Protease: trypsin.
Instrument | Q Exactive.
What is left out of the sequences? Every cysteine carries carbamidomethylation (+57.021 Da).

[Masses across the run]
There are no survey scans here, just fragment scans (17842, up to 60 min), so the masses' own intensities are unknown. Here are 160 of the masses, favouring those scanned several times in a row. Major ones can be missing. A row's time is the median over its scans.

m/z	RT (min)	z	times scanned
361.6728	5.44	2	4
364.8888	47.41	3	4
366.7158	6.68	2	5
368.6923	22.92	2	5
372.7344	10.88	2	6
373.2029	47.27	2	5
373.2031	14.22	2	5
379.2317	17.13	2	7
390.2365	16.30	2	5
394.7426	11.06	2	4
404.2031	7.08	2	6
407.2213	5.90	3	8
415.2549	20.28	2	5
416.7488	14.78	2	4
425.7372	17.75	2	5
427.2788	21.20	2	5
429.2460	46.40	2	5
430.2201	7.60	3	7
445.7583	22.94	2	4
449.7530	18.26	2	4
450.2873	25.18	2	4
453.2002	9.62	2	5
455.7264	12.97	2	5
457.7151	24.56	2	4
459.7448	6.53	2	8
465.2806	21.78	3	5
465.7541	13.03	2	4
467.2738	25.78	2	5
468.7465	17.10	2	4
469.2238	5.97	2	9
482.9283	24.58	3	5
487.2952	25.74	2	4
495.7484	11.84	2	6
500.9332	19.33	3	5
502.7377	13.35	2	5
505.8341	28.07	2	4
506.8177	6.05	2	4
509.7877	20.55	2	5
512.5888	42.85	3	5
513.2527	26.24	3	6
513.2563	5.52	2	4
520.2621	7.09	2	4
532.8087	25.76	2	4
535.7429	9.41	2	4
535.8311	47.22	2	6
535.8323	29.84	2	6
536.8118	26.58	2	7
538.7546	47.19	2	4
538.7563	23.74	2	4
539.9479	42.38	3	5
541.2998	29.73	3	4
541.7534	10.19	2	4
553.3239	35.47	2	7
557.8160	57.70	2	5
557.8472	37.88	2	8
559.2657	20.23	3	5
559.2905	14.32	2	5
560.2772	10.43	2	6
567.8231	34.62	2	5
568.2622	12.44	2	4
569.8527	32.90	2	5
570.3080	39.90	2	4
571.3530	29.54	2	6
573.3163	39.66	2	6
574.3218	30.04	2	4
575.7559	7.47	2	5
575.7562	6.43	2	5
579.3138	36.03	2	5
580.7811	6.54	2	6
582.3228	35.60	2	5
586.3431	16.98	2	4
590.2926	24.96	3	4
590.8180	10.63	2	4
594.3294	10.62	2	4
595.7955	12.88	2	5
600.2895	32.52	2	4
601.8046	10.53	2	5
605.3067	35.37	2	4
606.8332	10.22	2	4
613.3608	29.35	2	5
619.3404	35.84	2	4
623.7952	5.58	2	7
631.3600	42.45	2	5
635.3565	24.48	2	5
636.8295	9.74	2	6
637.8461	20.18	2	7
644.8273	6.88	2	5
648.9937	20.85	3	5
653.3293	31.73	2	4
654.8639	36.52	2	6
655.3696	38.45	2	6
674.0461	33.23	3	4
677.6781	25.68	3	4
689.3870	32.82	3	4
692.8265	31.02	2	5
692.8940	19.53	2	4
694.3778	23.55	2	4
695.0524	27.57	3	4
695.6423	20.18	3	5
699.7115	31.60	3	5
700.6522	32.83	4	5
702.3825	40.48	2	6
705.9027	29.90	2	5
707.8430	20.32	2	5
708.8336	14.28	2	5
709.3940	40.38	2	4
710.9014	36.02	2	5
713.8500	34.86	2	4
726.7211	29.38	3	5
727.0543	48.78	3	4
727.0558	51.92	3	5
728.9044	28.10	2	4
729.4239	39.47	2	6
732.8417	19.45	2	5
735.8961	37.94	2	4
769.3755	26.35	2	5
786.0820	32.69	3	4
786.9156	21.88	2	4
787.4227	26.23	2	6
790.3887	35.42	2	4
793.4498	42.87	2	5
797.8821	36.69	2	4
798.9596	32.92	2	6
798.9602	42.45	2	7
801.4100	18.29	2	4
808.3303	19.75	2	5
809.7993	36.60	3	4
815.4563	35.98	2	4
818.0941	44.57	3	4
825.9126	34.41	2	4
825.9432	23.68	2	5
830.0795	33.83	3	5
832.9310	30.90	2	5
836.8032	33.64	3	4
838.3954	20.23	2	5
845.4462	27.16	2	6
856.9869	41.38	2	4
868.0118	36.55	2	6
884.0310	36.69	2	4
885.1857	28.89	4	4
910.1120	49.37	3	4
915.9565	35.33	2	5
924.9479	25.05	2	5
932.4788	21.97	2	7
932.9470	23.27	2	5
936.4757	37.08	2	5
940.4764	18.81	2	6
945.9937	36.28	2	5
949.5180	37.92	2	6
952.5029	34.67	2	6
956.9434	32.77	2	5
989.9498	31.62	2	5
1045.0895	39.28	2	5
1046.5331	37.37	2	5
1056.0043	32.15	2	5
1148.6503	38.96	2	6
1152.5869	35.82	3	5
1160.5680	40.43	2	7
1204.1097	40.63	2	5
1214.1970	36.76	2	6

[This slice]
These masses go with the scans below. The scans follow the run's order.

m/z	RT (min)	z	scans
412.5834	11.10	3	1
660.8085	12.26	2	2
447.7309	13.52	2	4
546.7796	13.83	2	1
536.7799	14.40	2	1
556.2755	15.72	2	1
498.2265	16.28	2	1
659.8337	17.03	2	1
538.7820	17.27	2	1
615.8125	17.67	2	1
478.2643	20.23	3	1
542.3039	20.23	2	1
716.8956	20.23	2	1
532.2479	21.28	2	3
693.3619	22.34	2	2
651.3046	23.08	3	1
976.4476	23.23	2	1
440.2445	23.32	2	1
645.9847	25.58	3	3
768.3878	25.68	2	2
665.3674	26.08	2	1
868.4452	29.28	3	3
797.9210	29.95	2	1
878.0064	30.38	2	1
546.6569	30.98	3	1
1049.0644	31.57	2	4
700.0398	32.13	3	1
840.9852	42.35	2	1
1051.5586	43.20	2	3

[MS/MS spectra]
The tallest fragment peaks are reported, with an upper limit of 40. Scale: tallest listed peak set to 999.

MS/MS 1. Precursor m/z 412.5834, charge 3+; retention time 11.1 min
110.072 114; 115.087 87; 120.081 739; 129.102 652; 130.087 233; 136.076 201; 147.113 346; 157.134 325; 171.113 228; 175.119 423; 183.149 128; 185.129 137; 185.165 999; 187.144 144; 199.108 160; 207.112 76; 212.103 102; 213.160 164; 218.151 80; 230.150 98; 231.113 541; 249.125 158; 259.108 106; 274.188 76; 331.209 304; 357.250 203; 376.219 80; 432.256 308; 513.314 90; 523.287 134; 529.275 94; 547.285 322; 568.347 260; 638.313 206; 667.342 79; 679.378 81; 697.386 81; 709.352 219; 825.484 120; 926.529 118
Candidate peptides:
#1 LVPTKEPNPIK (99%)
Ion assignments:
147.113 y1
357.250 y3
568.347 y5
697.386 y6
825.484 y7
926.529 y8
213.160 b2
129.102 y1-18
130.087 y1-17
679.378 y6-18
185.165 a2
667.342 internal-PTKEPN
Likely also present: IADFGTAK [z=2] - b2 185.129, y2 218.151, y4 376.219, y5 523.287, y6 638.313, y7 709.352

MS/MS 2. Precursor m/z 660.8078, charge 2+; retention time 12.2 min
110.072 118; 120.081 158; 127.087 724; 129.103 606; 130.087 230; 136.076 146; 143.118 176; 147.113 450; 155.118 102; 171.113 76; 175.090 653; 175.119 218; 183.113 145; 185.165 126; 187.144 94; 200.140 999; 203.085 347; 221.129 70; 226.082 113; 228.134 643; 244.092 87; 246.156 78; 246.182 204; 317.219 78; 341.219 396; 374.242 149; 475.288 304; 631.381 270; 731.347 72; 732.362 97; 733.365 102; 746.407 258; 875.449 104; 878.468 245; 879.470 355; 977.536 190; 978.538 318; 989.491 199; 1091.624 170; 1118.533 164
Candidate peptides:
#1 AMENEDGVTGAVK (99%)
Ion assignments:
147.113 y1
246.182 y2
317.219 y3
374.242 y4
475.288 y5
631.381 y7
746.407 y8
875.449 y9
989.491 y10
1118.533 y11
203.085 b2
129.103 y1-18
130.087 y1-17
175.090 a2
228.134 internal-GAV

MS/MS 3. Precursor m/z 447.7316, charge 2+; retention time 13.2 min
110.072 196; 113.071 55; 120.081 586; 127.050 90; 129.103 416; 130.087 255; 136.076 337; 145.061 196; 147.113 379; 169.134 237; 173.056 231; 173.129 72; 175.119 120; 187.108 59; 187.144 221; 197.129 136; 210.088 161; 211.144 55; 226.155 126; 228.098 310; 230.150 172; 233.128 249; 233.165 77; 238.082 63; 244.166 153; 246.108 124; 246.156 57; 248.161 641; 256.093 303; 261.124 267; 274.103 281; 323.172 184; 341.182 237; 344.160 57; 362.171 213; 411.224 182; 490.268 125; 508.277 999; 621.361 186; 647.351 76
Candidate peptides:
#1 DGTLPYTK (99%)
Ion assignments:
147.113 y1
248.161 y2
411.224 y3
508.277 y4
621.361 y5
173.056 b2
274.103 b3
129.103 y1-18
130.087 y1-17
230.150 y2-18
490.268 y4-18
256.093 b3-18
145.061 a2
246.108 a3
211.144 internal-LP
233.128 internal-PY-28
261.124 internal-PY
344.160 internal-PYT-18
362.171 internal-PYT
136.076 imm. Y

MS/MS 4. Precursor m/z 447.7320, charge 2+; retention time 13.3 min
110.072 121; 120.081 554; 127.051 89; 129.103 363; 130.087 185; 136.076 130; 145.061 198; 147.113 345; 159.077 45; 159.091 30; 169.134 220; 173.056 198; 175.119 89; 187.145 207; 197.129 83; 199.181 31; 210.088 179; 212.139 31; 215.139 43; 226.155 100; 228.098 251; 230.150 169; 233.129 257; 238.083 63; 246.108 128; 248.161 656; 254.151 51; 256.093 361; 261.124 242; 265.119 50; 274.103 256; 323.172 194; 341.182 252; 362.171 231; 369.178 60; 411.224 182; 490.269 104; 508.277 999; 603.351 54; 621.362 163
The same precursor as scan 3 and at about the same time. Shared peaks include scan 3's b2, b3, y1, y2, y3, y4 and y5.
Candidate peptides:
#1 DGTLPYTK (99%)
Ion assignments:
147.113 y1
248.161 y2
411.224 y3
508.277 y4
621.362 y5
173.056 b2
274.103 b3
129.103 y1-18
130.087 y1-17
230.150 y2-18
490.269 y4-18
603.351 y5-18
256.093 b3-18
369.178 b4-18
145.061 a2
246.108 a3
159.077 internal-GT
187.145 internal-TL-28
197.129 internal-TL-18
215.139 internal-TL
233.129 internal-PY-28
261.124 internal-PY
265.119 internal-YT
362.171 internal-PYT
136.076 imm. Y

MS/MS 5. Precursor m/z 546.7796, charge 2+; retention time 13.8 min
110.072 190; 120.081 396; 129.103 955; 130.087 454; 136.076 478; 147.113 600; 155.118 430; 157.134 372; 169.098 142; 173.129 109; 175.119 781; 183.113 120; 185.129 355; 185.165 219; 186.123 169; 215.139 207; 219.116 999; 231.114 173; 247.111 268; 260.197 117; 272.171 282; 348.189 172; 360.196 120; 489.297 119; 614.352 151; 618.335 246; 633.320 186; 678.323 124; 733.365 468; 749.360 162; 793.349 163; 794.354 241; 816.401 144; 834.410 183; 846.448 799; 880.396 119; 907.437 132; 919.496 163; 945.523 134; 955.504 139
Candidate peptides:
#1 M[+15.9949]VLDEWKR (99%)
Ion assignments:
175.119 y1
489.297 y3
618.335 y4
733.365 y5
846.448 y6
945.523 y7
247.111 b2
360.196 b3
183.113 b2-64
219.116 a2

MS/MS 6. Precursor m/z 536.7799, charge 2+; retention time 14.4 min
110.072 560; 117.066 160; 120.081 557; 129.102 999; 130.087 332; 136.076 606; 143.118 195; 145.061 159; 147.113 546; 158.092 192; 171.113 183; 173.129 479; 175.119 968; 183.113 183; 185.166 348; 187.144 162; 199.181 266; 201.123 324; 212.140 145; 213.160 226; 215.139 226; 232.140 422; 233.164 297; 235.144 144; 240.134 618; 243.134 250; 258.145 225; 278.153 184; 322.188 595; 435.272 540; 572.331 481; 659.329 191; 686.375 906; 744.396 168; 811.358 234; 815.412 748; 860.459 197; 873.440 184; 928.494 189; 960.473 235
Candidate peptides:
#1 GSLENHLFR (99%)
Ion assignments:
175.119 y1
322.188 y2
435.272 y3
572.331 y4
686.375 y5
815.412 y6
928.494 y7
145.061 b2
258.145 b3
158.092 y1-17
278.153 y4-17^2
240.134 b3-18
117.066 a2
173.129 internal-SL-28
183.113 internal-SL-18
201.123 internal-SL
215.139 internal-LE-28
243.134 internal-LE
110.072 imm. H
120.081 imm. F

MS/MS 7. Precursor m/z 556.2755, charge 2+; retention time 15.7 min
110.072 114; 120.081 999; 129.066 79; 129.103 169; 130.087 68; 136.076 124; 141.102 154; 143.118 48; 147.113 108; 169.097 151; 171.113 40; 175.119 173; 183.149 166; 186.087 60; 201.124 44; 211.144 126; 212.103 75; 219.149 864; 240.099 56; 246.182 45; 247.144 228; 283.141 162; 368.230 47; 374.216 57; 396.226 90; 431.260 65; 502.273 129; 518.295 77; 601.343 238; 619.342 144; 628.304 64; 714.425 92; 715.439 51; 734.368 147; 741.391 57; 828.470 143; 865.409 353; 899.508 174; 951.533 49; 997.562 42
Candidate peptides:
#1 FVMDTSGQVK (99%)
Ion assignments:
147.113 y1
246.182 y2
431.260 y4
518.295 y5
619.342 y6
734.368 y7
865.409 y8
247.144 b2
129.103 y1-18
130.087 y1-17
219.149 a2
186.087 internal-GQ
120.081 imm. F
Likely also present: LPANLVQAQR [z=2] - y1 175.119, b2 211.144, y3 374.216, b4 396.226, y4 502.273, y5 601.343, y6 714.425, y7 828.470, y8 899.508

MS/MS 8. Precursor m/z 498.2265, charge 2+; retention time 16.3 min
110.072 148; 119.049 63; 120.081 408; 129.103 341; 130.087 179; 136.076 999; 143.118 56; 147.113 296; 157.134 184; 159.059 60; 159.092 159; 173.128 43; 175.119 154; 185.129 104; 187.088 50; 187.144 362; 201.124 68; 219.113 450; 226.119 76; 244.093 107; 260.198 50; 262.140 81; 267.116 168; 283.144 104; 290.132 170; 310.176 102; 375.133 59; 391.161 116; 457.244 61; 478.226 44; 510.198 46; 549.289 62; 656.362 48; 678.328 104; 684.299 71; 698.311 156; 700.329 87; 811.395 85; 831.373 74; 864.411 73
Candidate peptides:
#1 MWESDSLK (90%)
Ion assignments:
147.113 y1
260.198 y2
549.289 y5
678.328 y6
864.411 y7
129.103 y1-18
130.087 y1-17
290.132 a2
159.092 imm. W

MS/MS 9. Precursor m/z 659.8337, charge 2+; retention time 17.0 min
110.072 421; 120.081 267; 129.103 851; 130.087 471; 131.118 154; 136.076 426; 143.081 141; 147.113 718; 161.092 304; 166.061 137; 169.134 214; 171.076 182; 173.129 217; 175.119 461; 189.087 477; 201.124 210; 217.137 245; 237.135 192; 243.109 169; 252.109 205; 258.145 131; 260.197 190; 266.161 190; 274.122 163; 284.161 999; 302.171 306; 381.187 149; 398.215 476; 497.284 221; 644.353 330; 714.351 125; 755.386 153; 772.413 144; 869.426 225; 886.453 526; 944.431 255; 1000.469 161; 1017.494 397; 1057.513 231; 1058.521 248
Candidate peptides:
#1 TSLMNQFVNHK (99%)
Ion assignments:
147.113 y1
398.215 y3
497.284 y4
644.353 y5
772.413 y6
886.453 y7
1017.494 y8
189.087 b2
302.171 b3
129.103 y1-18
130.087 y1-17
266.161 y2-18
381.187 y3-17
755.386 y6-17
869.426 y7-17
1000.469 y8-17
171.076 b2-18
284.161 b3-18
161.092 a2
173.129 internal-SL-28
201.124 internal-SL
243.109 internal-NQ
252.109 internal-NH
110.072 imm. H
120.081 imm. F

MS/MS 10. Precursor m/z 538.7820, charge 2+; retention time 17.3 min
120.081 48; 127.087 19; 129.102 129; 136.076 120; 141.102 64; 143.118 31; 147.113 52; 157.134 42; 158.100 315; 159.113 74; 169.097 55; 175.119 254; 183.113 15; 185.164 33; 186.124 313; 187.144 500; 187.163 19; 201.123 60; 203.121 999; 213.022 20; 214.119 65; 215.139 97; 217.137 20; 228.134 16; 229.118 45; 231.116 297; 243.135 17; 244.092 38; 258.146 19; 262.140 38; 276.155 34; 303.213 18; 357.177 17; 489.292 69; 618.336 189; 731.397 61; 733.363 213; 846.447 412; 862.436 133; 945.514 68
Compared with scan 5, the neutral mass is about 16.00 Da lighter. Recurring here: scan 5's y1, y3, y4, y5, y6 and y7. Shifted by that mass: that scan's b2 to 231.116.
Candidate peptides:
#1 MVLDEWKR (99%)
Ion assignments:
175.119 y1
303.213 y2
489.292 y3
618.336 y4
733.363 y5
846.447 y6
945.514 y7
231.116 b2
203.121 a2
201.123 internal-LD-28
229.118 internal-LD

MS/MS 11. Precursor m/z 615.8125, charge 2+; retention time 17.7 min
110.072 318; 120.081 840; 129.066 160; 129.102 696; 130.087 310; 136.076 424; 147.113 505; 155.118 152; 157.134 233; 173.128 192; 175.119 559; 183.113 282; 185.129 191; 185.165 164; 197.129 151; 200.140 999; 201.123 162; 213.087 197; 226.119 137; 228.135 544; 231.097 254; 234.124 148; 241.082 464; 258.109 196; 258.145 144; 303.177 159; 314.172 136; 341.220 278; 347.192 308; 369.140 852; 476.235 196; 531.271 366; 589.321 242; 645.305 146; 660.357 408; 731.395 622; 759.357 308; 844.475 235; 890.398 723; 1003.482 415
Candidate peptides:
#1 EEQLAALEAEK (99%)
Ion assignments:
147.113 y1
347.192 y3
476.235 y4
589.321 y5
660.357 y6
731.395 y7
844.475 y8
129.102 y1-18
130.087 y1-17
258.145 y2-18
241.082 b2-18
369.140 b3-18
231.097 a2
314.172 internal-ALE

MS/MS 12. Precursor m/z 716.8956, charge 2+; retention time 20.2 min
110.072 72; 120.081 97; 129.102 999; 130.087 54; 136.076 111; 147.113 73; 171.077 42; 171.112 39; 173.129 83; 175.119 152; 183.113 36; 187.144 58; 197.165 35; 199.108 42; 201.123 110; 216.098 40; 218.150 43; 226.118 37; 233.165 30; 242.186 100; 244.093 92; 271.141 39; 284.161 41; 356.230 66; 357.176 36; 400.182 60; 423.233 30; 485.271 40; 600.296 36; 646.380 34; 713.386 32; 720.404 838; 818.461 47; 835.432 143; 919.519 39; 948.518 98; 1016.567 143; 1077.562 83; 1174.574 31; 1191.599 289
Candidate peptides:
#1 IKNEIDPSLTFR (99%)
Ion assignments:
175.119 y1
423.233 y3
720.404 y6
835.432 y7
948.518 y8
1077.562 y9
1191.599 y10
242.186 b2
356.230 b3
485.271 b4
713.386 b6
1174.574 y10-17
173.129 internal-SL-28
183.113 internal-SL-18
201.123 internal-SL
216.098 internal-NE-28
244.093 internal-NE
357.176 internal-NEI
120.081 imm. F

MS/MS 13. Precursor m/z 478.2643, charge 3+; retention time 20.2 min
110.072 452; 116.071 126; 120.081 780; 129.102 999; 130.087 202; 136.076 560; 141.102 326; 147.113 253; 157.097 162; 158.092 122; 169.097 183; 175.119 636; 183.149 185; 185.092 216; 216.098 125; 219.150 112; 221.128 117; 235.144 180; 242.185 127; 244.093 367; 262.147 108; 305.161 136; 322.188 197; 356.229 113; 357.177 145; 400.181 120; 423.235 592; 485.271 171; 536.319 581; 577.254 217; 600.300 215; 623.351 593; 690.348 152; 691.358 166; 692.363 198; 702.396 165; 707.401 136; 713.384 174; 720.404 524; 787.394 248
The same neutral mass as scan 12, at another charge and at about the same time. The peaks in common include scan 12's b2, b3, b4, b6, y1, y3 and y6.
Candidate peptides:
#1 IKNEIDPSLTFR (98%)
Ion assignments:
175.119 y1
322.188 y2
423.235 y3
536.319 y4
623.351 y5
720.404 y6
242.185 b2
356.229 b3
485.271 b4
713.384 b6
158.092 y1-17
305.161 y2-17
702.396 y6-18
157.097 internal-PS-28
185.092 internal-PS
216.098 internal-NE-28
244.093 internal-NE
357.177 internal-NEI
120.081 imm. F

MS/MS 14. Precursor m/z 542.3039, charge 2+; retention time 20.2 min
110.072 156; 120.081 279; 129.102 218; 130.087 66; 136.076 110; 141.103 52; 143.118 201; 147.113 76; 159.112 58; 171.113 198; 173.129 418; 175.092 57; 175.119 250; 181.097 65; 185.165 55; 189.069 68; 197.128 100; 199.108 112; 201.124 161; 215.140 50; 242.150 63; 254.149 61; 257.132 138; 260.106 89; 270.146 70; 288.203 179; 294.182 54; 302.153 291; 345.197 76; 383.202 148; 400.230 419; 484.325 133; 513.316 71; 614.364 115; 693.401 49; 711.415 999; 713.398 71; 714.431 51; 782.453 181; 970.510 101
Candidate peptides:
#1 LGMAPTIPGAR (99%)
Ion assignments:
175.119 y1
400.230 y4
513.316 y5
614.364 y6
711.415 y7
782.453 y8
970.510 y10
171.113 b2
302.153 b3
383.202 y4-17
693.401 y7-18
143.118 a2
181.097 internal-PT-18
189.069 internal-GM
197.128 internal-TI-18
199.108 internal-PT
215.140 internal-TI
260.106 internal-GMA
270.146 internal-APT

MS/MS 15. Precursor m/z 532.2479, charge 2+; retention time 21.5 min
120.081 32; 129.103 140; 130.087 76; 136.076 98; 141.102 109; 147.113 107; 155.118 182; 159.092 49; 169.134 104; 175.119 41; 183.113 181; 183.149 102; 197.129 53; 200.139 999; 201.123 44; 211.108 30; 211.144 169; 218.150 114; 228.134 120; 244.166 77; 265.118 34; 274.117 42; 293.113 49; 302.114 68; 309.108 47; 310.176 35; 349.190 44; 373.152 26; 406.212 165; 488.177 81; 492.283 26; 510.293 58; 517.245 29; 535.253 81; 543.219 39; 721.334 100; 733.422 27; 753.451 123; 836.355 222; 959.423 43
Candidate peptides:
#1 NIDWEGMAK (99%)
Ion assignments:
147.113 y1
218.150 y2
349.190 y3
406.212 y4
535.253 y5
721.334 y6
836.355 y7
228.134 b2
129.103 y1-18
130.087 y1-17
201.123 y2-17
517.245 y5-18
211.108 b2-17
200.139 a2
274.117 internal-DW-28
302.114 internal-DW
373.152 internal-WEG
488.177 internal-DWEG
159.092 imm. W

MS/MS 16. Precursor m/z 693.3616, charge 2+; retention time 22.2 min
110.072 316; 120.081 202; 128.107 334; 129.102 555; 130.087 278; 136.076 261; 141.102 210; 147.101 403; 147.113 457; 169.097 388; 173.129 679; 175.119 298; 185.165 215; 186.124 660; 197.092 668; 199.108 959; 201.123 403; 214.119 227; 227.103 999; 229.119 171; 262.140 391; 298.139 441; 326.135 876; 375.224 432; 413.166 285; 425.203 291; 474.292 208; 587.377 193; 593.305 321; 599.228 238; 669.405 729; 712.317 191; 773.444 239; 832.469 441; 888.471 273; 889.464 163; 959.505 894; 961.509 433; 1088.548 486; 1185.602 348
Candidate peptides:
#1 VTPEADADLVLDK (99%)
Ion assignments:
147.113 y1
262.140 y2
375.224 y3
474.292 y4
587.377 y5
773.444 y7
888.471 y8
959.505 y9
1088.548 y10
1185.602 y11
593.305 y11^2
201.123 b2
129.102 y1-18
130.087 y1-17
173.129 a2
298.139 internal-PEA
413.166 internal-PEAD
599.228 internal-PEADAD

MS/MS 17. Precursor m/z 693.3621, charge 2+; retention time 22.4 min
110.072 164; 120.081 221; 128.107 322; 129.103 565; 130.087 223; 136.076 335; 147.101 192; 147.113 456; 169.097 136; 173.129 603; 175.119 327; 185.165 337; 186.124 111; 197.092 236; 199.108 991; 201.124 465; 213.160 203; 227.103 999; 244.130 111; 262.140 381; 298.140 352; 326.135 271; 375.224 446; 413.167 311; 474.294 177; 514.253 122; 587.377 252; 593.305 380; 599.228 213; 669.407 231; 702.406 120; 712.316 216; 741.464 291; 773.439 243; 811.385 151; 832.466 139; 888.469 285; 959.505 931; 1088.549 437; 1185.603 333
The same precursor as scan 16 and at about the same time. Recurring here: scan 16's y4, y5, y7, y8, y9, y10, y11 and y11^2.
Candidate peptides:
#1 VTPEADADLVLDK (99%)
Ion assignments:
147.113 y1
262.140 y2
375.224 y3
474.294 y4
587.377 y5
702.406 y6
773.439 y7
888.469 y8
959.505 y9
1088.549 y10
1185.603 y11
593.305 y11^2
201.124 b2
129.103 y1-18
130.087 y1-17
244.130 y2-18
173.129 a2
185.165 internal-LV-28
199.108 internal-TP
213.160 internal-LV
227.103 internal-PE
298.140 internal-PEA
413.167 internal-PEAD
599.228 internal-PEADAD

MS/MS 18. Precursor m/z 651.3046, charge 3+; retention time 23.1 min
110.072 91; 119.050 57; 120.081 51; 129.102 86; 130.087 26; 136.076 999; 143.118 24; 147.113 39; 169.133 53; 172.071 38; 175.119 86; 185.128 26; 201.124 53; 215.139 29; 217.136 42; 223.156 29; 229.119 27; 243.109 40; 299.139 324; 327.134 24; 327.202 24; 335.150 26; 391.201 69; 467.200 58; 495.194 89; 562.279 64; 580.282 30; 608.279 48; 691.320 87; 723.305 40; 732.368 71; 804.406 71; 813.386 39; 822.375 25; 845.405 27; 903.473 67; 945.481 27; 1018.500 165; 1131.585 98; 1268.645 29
Candidate peptides:
#1 YYGGNEHIDVIENLCR (99%)
Ion assignments:
175.119 y1
335.150 y2
562.279 y4
691.320 y5
804.406 y6
903.473 y7
1018.500 y8
1131.585 y9
1268.645 y10
813.386 y14^2
327.134 b2
299.139 a2
172.071 internal-GN
201.124 internal-ID-28
229.119 internal-ID
110.072 imm. H
136.076 imm. Y

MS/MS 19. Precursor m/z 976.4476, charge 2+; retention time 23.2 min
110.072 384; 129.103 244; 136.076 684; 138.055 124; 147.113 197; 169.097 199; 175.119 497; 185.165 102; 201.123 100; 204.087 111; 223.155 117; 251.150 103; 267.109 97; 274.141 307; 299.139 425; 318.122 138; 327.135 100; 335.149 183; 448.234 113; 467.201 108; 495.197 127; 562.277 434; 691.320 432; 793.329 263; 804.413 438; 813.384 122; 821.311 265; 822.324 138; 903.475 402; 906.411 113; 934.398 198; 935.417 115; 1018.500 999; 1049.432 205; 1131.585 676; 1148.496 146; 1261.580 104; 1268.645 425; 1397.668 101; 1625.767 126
The same neutral mass as scan 18, in a different charge state and at about the same time. Shared peaks include that scan's y4, y5, y6, y7, y8, y9, y10 and y14^2.
Candidate peptides:
#1 YYGGNEHIDVIENLCR (99%)
Ion assignments:
175.119 y1
335.149 y2
448.234 y3
562.277 y4
691.320 y5
804.413 y6
903.475 y7
1018.500 y8
1131.585 y9
1268.645 y10
1397.668 y11
1625.767 y14
813.384 y14^2
327.135 b2
821.311 b7
934.398 b8
1049.432 b9
1148.496 b10
1261.580 b11
318.122 y2-17
299.139 a2
793.329 a7
906.411 a8
223.155 internal-HI-28
251.150 internal-HI
267.109 internal-EH
110.072 imm. H
136.076 imm. Y

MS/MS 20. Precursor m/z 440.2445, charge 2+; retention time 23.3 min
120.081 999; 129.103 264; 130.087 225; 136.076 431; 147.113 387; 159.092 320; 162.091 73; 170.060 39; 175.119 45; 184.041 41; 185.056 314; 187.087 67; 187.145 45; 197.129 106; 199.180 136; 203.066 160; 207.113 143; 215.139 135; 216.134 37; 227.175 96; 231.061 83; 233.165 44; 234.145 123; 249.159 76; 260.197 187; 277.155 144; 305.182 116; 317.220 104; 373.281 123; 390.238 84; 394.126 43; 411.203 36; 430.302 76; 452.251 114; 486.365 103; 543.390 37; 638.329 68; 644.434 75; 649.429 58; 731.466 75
Candidate peptides:
#1 DDYILIK (95%)
Ion assignments:
147.113 y1
260.197 y2
373.281 y3
486.365 y4
649.429 y5
231.061 b2
394.126 b3
129.103 y1-18
130.087 y1-17
203.066 a2
390.238 internal-YIL
136.076 imm. Y

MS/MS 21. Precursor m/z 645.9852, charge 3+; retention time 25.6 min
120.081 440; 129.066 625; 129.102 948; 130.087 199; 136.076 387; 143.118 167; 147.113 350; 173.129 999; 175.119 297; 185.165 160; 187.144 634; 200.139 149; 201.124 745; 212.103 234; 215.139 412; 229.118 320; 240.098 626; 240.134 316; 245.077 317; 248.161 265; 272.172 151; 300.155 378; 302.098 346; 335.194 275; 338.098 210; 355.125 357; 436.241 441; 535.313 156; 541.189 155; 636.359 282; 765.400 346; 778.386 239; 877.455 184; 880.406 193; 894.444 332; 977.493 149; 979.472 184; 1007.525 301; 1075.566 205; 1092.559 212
Candidate peptides: none found

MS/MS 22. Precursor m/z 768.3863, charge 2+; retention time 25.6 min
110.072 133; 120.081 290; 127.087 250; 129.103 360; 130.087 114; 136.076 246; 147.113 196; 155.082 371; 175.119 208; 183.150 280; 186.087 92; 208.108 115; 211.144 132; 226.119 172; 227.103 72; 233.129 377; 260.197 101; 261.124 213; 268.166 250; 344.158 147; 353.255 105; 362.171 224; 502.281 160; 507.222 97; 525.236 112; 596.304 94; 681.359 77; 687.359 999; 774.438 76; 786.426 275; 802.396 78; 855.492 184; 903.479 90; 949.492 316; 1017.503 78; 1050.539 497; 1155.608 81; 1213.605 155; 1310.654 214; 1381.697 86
Candidate peptides:
#1 GPAPYTYVPFGGGPR (99%)
Ion assignments:
175.119 y1
687.359 y7
786.426 y8
949.492 y9
1050.539 y10
1213.605 y11
1310.654 y12
1381.697 y13
155.082 b2
226.119 b3
208.108 b3-18
127.087 a2
233.129 internal-PY-28
261.124 internal-PY
344.158 internal-PYT-18
362.171 internal-PYT
525.236 internal-PYTY
120.081 imm. F
136.076 imm. Y

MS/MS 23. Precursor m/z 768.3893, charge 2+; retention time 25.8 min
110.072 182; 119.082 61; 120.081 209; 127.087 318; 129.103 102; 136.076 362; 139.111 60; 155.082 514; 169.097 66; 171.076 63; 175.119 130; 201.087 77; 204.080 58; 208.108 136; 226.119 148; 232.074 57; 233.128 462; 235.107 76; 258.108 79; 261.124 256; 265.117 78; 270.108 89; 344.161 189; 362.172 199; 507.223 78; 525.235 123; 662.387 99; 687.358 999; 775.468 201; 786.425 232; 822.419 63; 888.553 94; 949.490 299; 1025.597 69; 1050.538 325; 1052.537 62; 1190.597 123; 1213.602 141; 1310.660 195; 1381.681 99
Same precursor as scan 22 and at about the same time. The peaks in common include scan 22's y1, y7, y8, y9, y10, y11, y12 and y13.
Candidate peptides:
#1 GPAPYTYVPFGGGPR (99%)
Ion assignments:
175.119 y1
687.358 y7
786.425 y8
949.490 y9
1050.538 y10
1213.602 y11
1310.660 y12
1381.681 y13
155.082 b2
226.119 b3
208.108 b3-18
127.087 a2
169.097 internal-PA
233.128 internal-PY-28
261.124 internal-PY
265.117 internal-YT
344.161 internal-PYT-18
362.172 internal-PYT
525.235 internal-PYTY
120.081 imm. F
136.076 imm. Y

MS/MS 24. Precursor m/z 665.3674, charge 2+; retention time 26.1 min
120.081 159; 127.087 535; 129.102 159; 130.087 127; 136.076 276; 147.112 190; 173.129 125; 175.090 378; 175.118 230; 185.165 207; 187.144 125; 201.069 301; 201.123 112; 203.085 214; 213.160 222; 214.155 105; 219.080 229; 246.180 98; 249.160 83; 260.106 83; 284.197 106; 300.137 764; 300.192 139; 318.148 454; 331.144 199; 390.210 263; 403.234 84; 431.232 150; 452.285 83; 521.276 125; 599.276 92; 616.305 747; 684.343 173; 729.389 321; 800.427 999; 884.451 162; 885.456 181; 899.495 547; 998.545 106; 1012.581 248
Candidate peptides:
#1 MSVLVALPEGGTR (90%)
Ion assignments:
175.118 y1
390.210 y4
616.305 y6
729.389 y7
800.427 y8
899.495 y9
1012.581 y10
219.080 b2
318.148 b3
431.232 b4
599.276 y6-17
201.069 b2-18
300.137 b3-18
403.234 a4
185.165 internal-VL-28
213.160 internal-VL
284.197 internal-LVA
300.192 internal-SVL

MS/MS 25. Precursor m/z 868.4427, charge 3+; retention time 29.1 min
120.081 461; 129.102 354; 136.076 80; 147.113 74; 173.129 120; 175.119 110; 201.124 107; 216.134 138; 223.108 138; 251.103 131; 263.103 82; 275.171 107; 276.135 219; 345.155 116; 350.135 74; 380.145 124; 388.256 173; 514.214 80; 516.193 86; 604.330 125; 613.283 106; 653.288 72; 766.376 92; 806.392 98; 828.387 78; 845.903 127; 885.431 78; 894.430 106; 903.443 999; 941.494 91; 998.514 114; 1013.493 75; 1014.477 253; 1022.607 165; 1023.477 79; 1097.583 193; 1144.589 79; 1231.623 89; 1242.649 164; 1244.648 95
Candidate peptides:
#1 SKPETGEVIGVFQSLQPSDTDLGAK (99%)
Ion assignments:
147.113 y1
275.171 y3
388.256 y4
604.330 y6
806.392 y8
903.443 y9
1144.589 y11
1231.623 y12
216.134 b2
941.494 b9
998.514 b10
1097.583 b11
1244.648 b12
129.102 y1-18
201.124 y2-17
885.431 y9-18
1013.493 y10-18
1014.477 y10-17
276.135 internal-FQ
514.214 internal-PETGE
516.193 internal-PSDTD
613.283 internal-PETGEV
120.081 imm. F

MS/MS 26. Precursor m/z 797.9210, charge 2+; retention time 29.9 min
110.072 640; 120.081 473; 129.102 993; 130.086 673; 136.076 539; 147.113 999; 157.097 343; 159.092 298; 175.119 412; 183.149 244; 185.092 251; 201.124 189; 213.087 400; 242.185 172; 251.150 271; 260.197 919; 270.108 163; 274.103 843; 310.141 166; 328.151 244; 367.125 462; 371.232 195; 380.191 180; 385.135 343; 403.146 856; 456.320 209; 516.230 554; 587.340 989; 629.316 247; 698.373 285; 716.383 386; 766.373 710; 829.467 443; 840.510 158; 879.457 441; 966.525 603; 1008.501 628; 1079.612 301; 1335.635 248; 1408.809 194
Candidate peptides:
#1 [+42.0106]-STGDLLHIEPTELK (99%)
Ion assignments:
147.113 y1
260.197 y2
587.340 y5
716.383 y6
829.467 y7
966.525 y8
1079.612 y9
403.146 b4
516.230 b5
629.316 b6
766.373 b7
879.457 b8
1008.501 b9
1335.635 b12
129.102 y1-18
130.086 y1-17
242.185 y2-18
371.232 y3-18
698.373 y6-18
213.087 b2-18
270.108 b3-18
385.135 b4-18
251.150 internal-LH
274.103 internal-TGD
310.141 internal-EPT-18
328.151 internal-EPT
380.191 internal-HIE
110.072 imm. H

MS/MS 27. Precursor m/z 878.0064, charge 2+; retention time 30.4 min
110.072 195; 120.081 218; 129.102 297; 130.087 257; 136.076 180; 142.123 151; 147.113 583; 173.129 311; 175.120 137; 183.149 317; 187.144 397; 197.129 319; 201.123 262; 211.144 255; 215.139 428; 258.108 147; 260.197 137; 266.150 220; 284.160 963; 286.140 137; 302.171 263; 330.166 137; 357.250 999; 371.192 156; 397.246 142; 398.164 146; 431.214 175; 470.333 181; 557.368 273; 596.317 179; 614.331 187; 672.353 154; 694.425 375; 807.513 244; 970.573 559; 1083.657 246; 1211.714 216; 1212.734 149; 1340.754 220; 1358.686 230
Candidate peptides: unknown

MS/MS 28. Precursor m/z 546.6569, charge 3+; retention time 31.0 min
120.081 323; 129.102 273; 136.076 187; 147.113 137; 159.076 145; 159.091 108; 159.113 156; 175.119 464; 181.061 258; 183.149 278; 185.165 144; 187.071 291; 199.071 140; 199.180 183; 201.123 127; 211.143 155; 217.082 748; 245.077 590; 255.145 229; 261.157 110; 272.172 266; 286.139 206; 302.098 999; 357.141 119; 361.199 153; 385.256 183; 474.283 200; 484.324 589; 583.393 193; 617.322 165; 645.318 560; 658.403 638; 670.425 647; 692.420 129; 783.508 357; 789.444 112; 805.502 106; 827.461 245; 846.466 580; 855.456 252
Candidate peptides:
#1 YRPPMPILSVVIPR (99%)
Ion assignments:
175.119 y1
272.172 y2
385.256 y3
484.324 y4
583.393 y5
670.425 y6
783.508 y7
645.318 b5
855.456 b7
255.145 y2-17
617.322 a5
827.461 a7
136.076 imm. Y
Likely also present: DEGMLALWR [z=2] - b2 245.077, b3 302.098, y2 361.199, y3 474.283, y5 658.403, y6 789.444, y7 846.466

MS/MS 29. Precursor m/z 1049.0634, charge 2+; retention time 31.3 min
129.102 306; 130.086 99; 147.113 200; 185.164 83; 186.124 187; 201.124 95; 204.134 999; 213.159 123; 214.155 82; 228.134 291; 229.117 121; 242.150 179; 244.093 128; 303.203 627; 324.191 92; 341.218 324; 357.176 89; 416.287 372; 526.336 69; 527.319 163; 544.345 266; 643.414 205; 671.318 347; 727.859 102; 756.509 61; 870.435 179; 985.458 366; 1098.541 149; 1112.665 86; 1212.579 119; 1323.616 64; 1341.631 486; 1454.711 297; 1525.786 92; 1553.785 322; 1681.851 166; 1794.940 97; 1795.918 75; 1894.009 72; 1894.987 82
Candidate peptides:
#1 EVLQREDDLNEIVQLVGK (99%)
Ion assignments:
147.113 y1
204.134 y2
303.203 y3
416.287 y4
544.345 y5
643.414 y6
1112.665 y10
229.117 b2
870.435 b7
985.458 b8
1098.541 b9
1212.579 b10
1341.631 b11
671.318 b11^2
1454.711 b12
727.859 b12^2
1553.785 b13
1681.851 b14
1794.940 b15
1894.009 b16
129.102 y1-18
130.086 y1-17
186.124 y2-18
527.319 y5-17
324.191 b3-18
1323.616 b11-18
201.124 a2
1525.786 a13
185.164 internal-VL-28
213.159 internal-VL
214.155 internal-LQ-28
228.134 internal-LN
242.150 internal-LQ
244.093 internal-NE
341.218 internal-VLQ
357.176 internal-LNE

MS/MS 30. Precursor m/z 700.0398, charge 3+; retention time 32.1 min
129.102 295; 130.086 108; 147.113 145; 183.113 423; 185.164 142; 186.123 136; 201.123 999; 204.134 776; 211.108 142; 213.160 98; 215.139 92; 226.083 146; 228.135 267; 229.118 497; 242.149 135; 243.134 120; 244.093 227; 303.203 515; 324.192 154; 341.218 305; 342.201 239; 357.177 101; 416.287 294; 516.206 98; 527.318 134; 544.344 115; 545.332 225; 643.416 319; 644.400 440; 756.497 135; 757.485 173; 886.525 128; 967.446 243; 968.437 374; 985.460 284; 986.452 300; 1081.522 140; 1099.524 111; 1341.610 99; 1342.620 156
Relative to scan 29, the neutral mass is about 0.99 Da heavier. Recurring here: that scan's b2, b8, y1, y2, y3 and y4. Moved by the same mass: that scan's y5 to 545.332, y6 to 644.400.
Candidate peptides:
#1 EVLQREDDLNEIVQ[+0.9840]LVGK (60%)
#2 EVLQ[+0.9840]REDDLNEIVQLVGK (25%)
#3 another sequence or form (15%)
Ion assignments for the first candidate:
147.113 y1
204.134 y2
303.203 y3
416.287 y4
545.332 y5
644.400 y6
757.485 y7
886.525 y8
229.118 b2
342.201 b3
985.460 b8
129.102 y1-18
130.086 y1-17
186.123 y2-18
211.108 b2-18
324.192 b3-18
967.446 b8-18
968.437 b8-17
1081.522 b9-17
201.123 a2
185.164 internal-VL-28
213.160 internal-VL
215.139 internal-EI-28
226.083 internal-NE-18
228.135 internal-LN
242.149 internal-LQ
243.134 internal-EI
244.093 internal-NE
341.218 internal-VLQ
357.177 internal-LNE
516.206 internal-REDD

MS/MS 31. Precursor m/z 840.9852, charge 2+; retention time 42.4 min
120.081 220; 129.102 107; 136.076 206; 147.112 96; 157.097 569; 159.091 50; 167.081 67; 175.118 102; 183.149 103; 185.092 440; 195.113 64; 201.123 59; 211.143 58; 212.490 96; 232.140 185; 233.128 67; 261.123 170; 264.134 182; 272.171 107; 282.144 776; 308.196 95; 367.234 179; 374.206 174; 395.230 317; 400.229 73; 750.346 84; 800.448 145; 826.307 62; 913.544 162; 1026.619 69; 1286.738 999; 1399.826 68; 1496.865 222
Candidate peptides:
#1 SPPLPYLLSSLLQPR (99%)
Ion assignments:
175.118 y1
272.171 y2
400.229 y3
913.544 y8
1026.619 y9
1286.738 y11
1399.826 y12
1496.865 y13
185.092 b2
282.144 b3
395.230 b4
167.081 b2-18
264.134 b3-18
157.097 a2
367.234 a4
183.149 internal-PL-28
195.113 internal-PP
201.123 internal-LS
211.143 internal-PL
233.128 internal-PY-28
261.123 internal-PY
308.196 internal-PPL
374.206 internal-LPY
136.076 imm. Y

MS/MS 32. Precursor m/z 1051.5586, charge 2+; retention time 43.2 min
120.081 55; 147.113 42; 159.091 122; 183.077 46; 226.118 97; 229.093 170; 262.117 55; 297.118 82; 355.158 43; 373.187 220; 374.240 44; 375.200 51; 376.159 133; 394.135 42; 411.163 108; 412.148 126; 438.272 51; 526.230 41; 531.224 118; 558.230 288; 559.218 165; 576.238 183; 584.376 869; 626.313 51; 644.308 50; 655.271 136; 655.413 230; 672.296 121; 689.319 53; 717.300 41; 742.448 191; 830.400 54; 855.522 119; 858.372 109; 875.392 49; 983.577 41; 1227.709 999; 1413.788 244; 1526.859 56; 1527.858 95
Candidate peptides:
#1 EANNFLWPFQLSAPLGGLK (99%)
Ion assignments:
147.113 y1
374.240 y4
584.376 y6
655.413 y7
742.448 y8
855.522 y9
983.577 y10
1227.709 y12
1413.788 y13
1526.859 y14
576.238 b5
689.319 b6
875.392 b7
183.077 b2-18
297.118 b3-18
411.163 b4-18
412.148 b4-17
558.230 b5-18
559.218 b5-17
672.296 b6-17
858.372 b7-17
229.093 internal-NN
262.117 internal-NF
373.187 internal-PFQ
375.200 internal-NFL
376.159 internal-NNF
438.272 internal-PLGGL
120.081 imm. F
159.091 imm. W
1527.858 y14 13C

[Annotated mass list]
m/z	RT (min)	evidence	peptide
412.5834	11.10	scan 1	LVPTKEPNPIK
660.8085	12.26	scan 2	AMENEDGVTGAVK
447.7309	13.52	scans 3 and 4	DGTLPYTK
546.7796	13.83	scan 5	M[+15.9949]VLDEWKR
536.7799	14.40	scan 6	GSLENHLFR
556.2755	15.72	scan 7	FVMDTSGQVK
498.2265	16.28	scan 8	MWESDSLK
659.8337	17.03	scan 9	TSLMNQFVNHK
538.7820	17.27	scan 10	MVLDEWKR
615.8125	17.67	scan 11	EEQLAALEAEK
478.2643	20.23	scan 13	IKNEIDPSLTFR
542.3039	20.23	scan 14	LGMAPTIPGAR
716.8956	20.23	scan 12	IKNEIDPSLTFR
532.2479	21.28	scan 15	NIDWEGMAK
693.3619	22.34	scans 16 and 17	VTPEADADLVLDK
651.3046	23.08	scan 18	YYGGNEHIDVIENLCR
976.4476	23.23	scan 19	YYGGNEHIDVIENLCR
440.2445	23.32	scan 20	DDYILIK
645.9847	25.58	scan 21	not assigned
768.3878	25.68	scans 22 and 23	GPAPYTYVPFGGGPR
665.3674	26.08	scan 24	MSVLVALPEGGTR
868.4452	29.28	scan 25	SKPETGEVIGVFQSLQPSDTDLGAK
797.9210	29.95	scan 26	[+42.0106]-STGDLLHIEPTELK
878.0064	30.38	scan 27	not assigned
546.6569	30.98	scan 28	YRPPMPILSVVIPR
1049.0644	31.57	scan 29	EVLQREDDLNEIVQLVGK
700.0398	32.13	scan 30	EVLQREDDLNEIVQ[+0.9840]LVGK (site uncertain)
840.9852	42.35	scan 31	SPPLPYLLSSLLQPR
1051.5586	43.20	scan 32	EANNFLWPFQLSAPLGGLK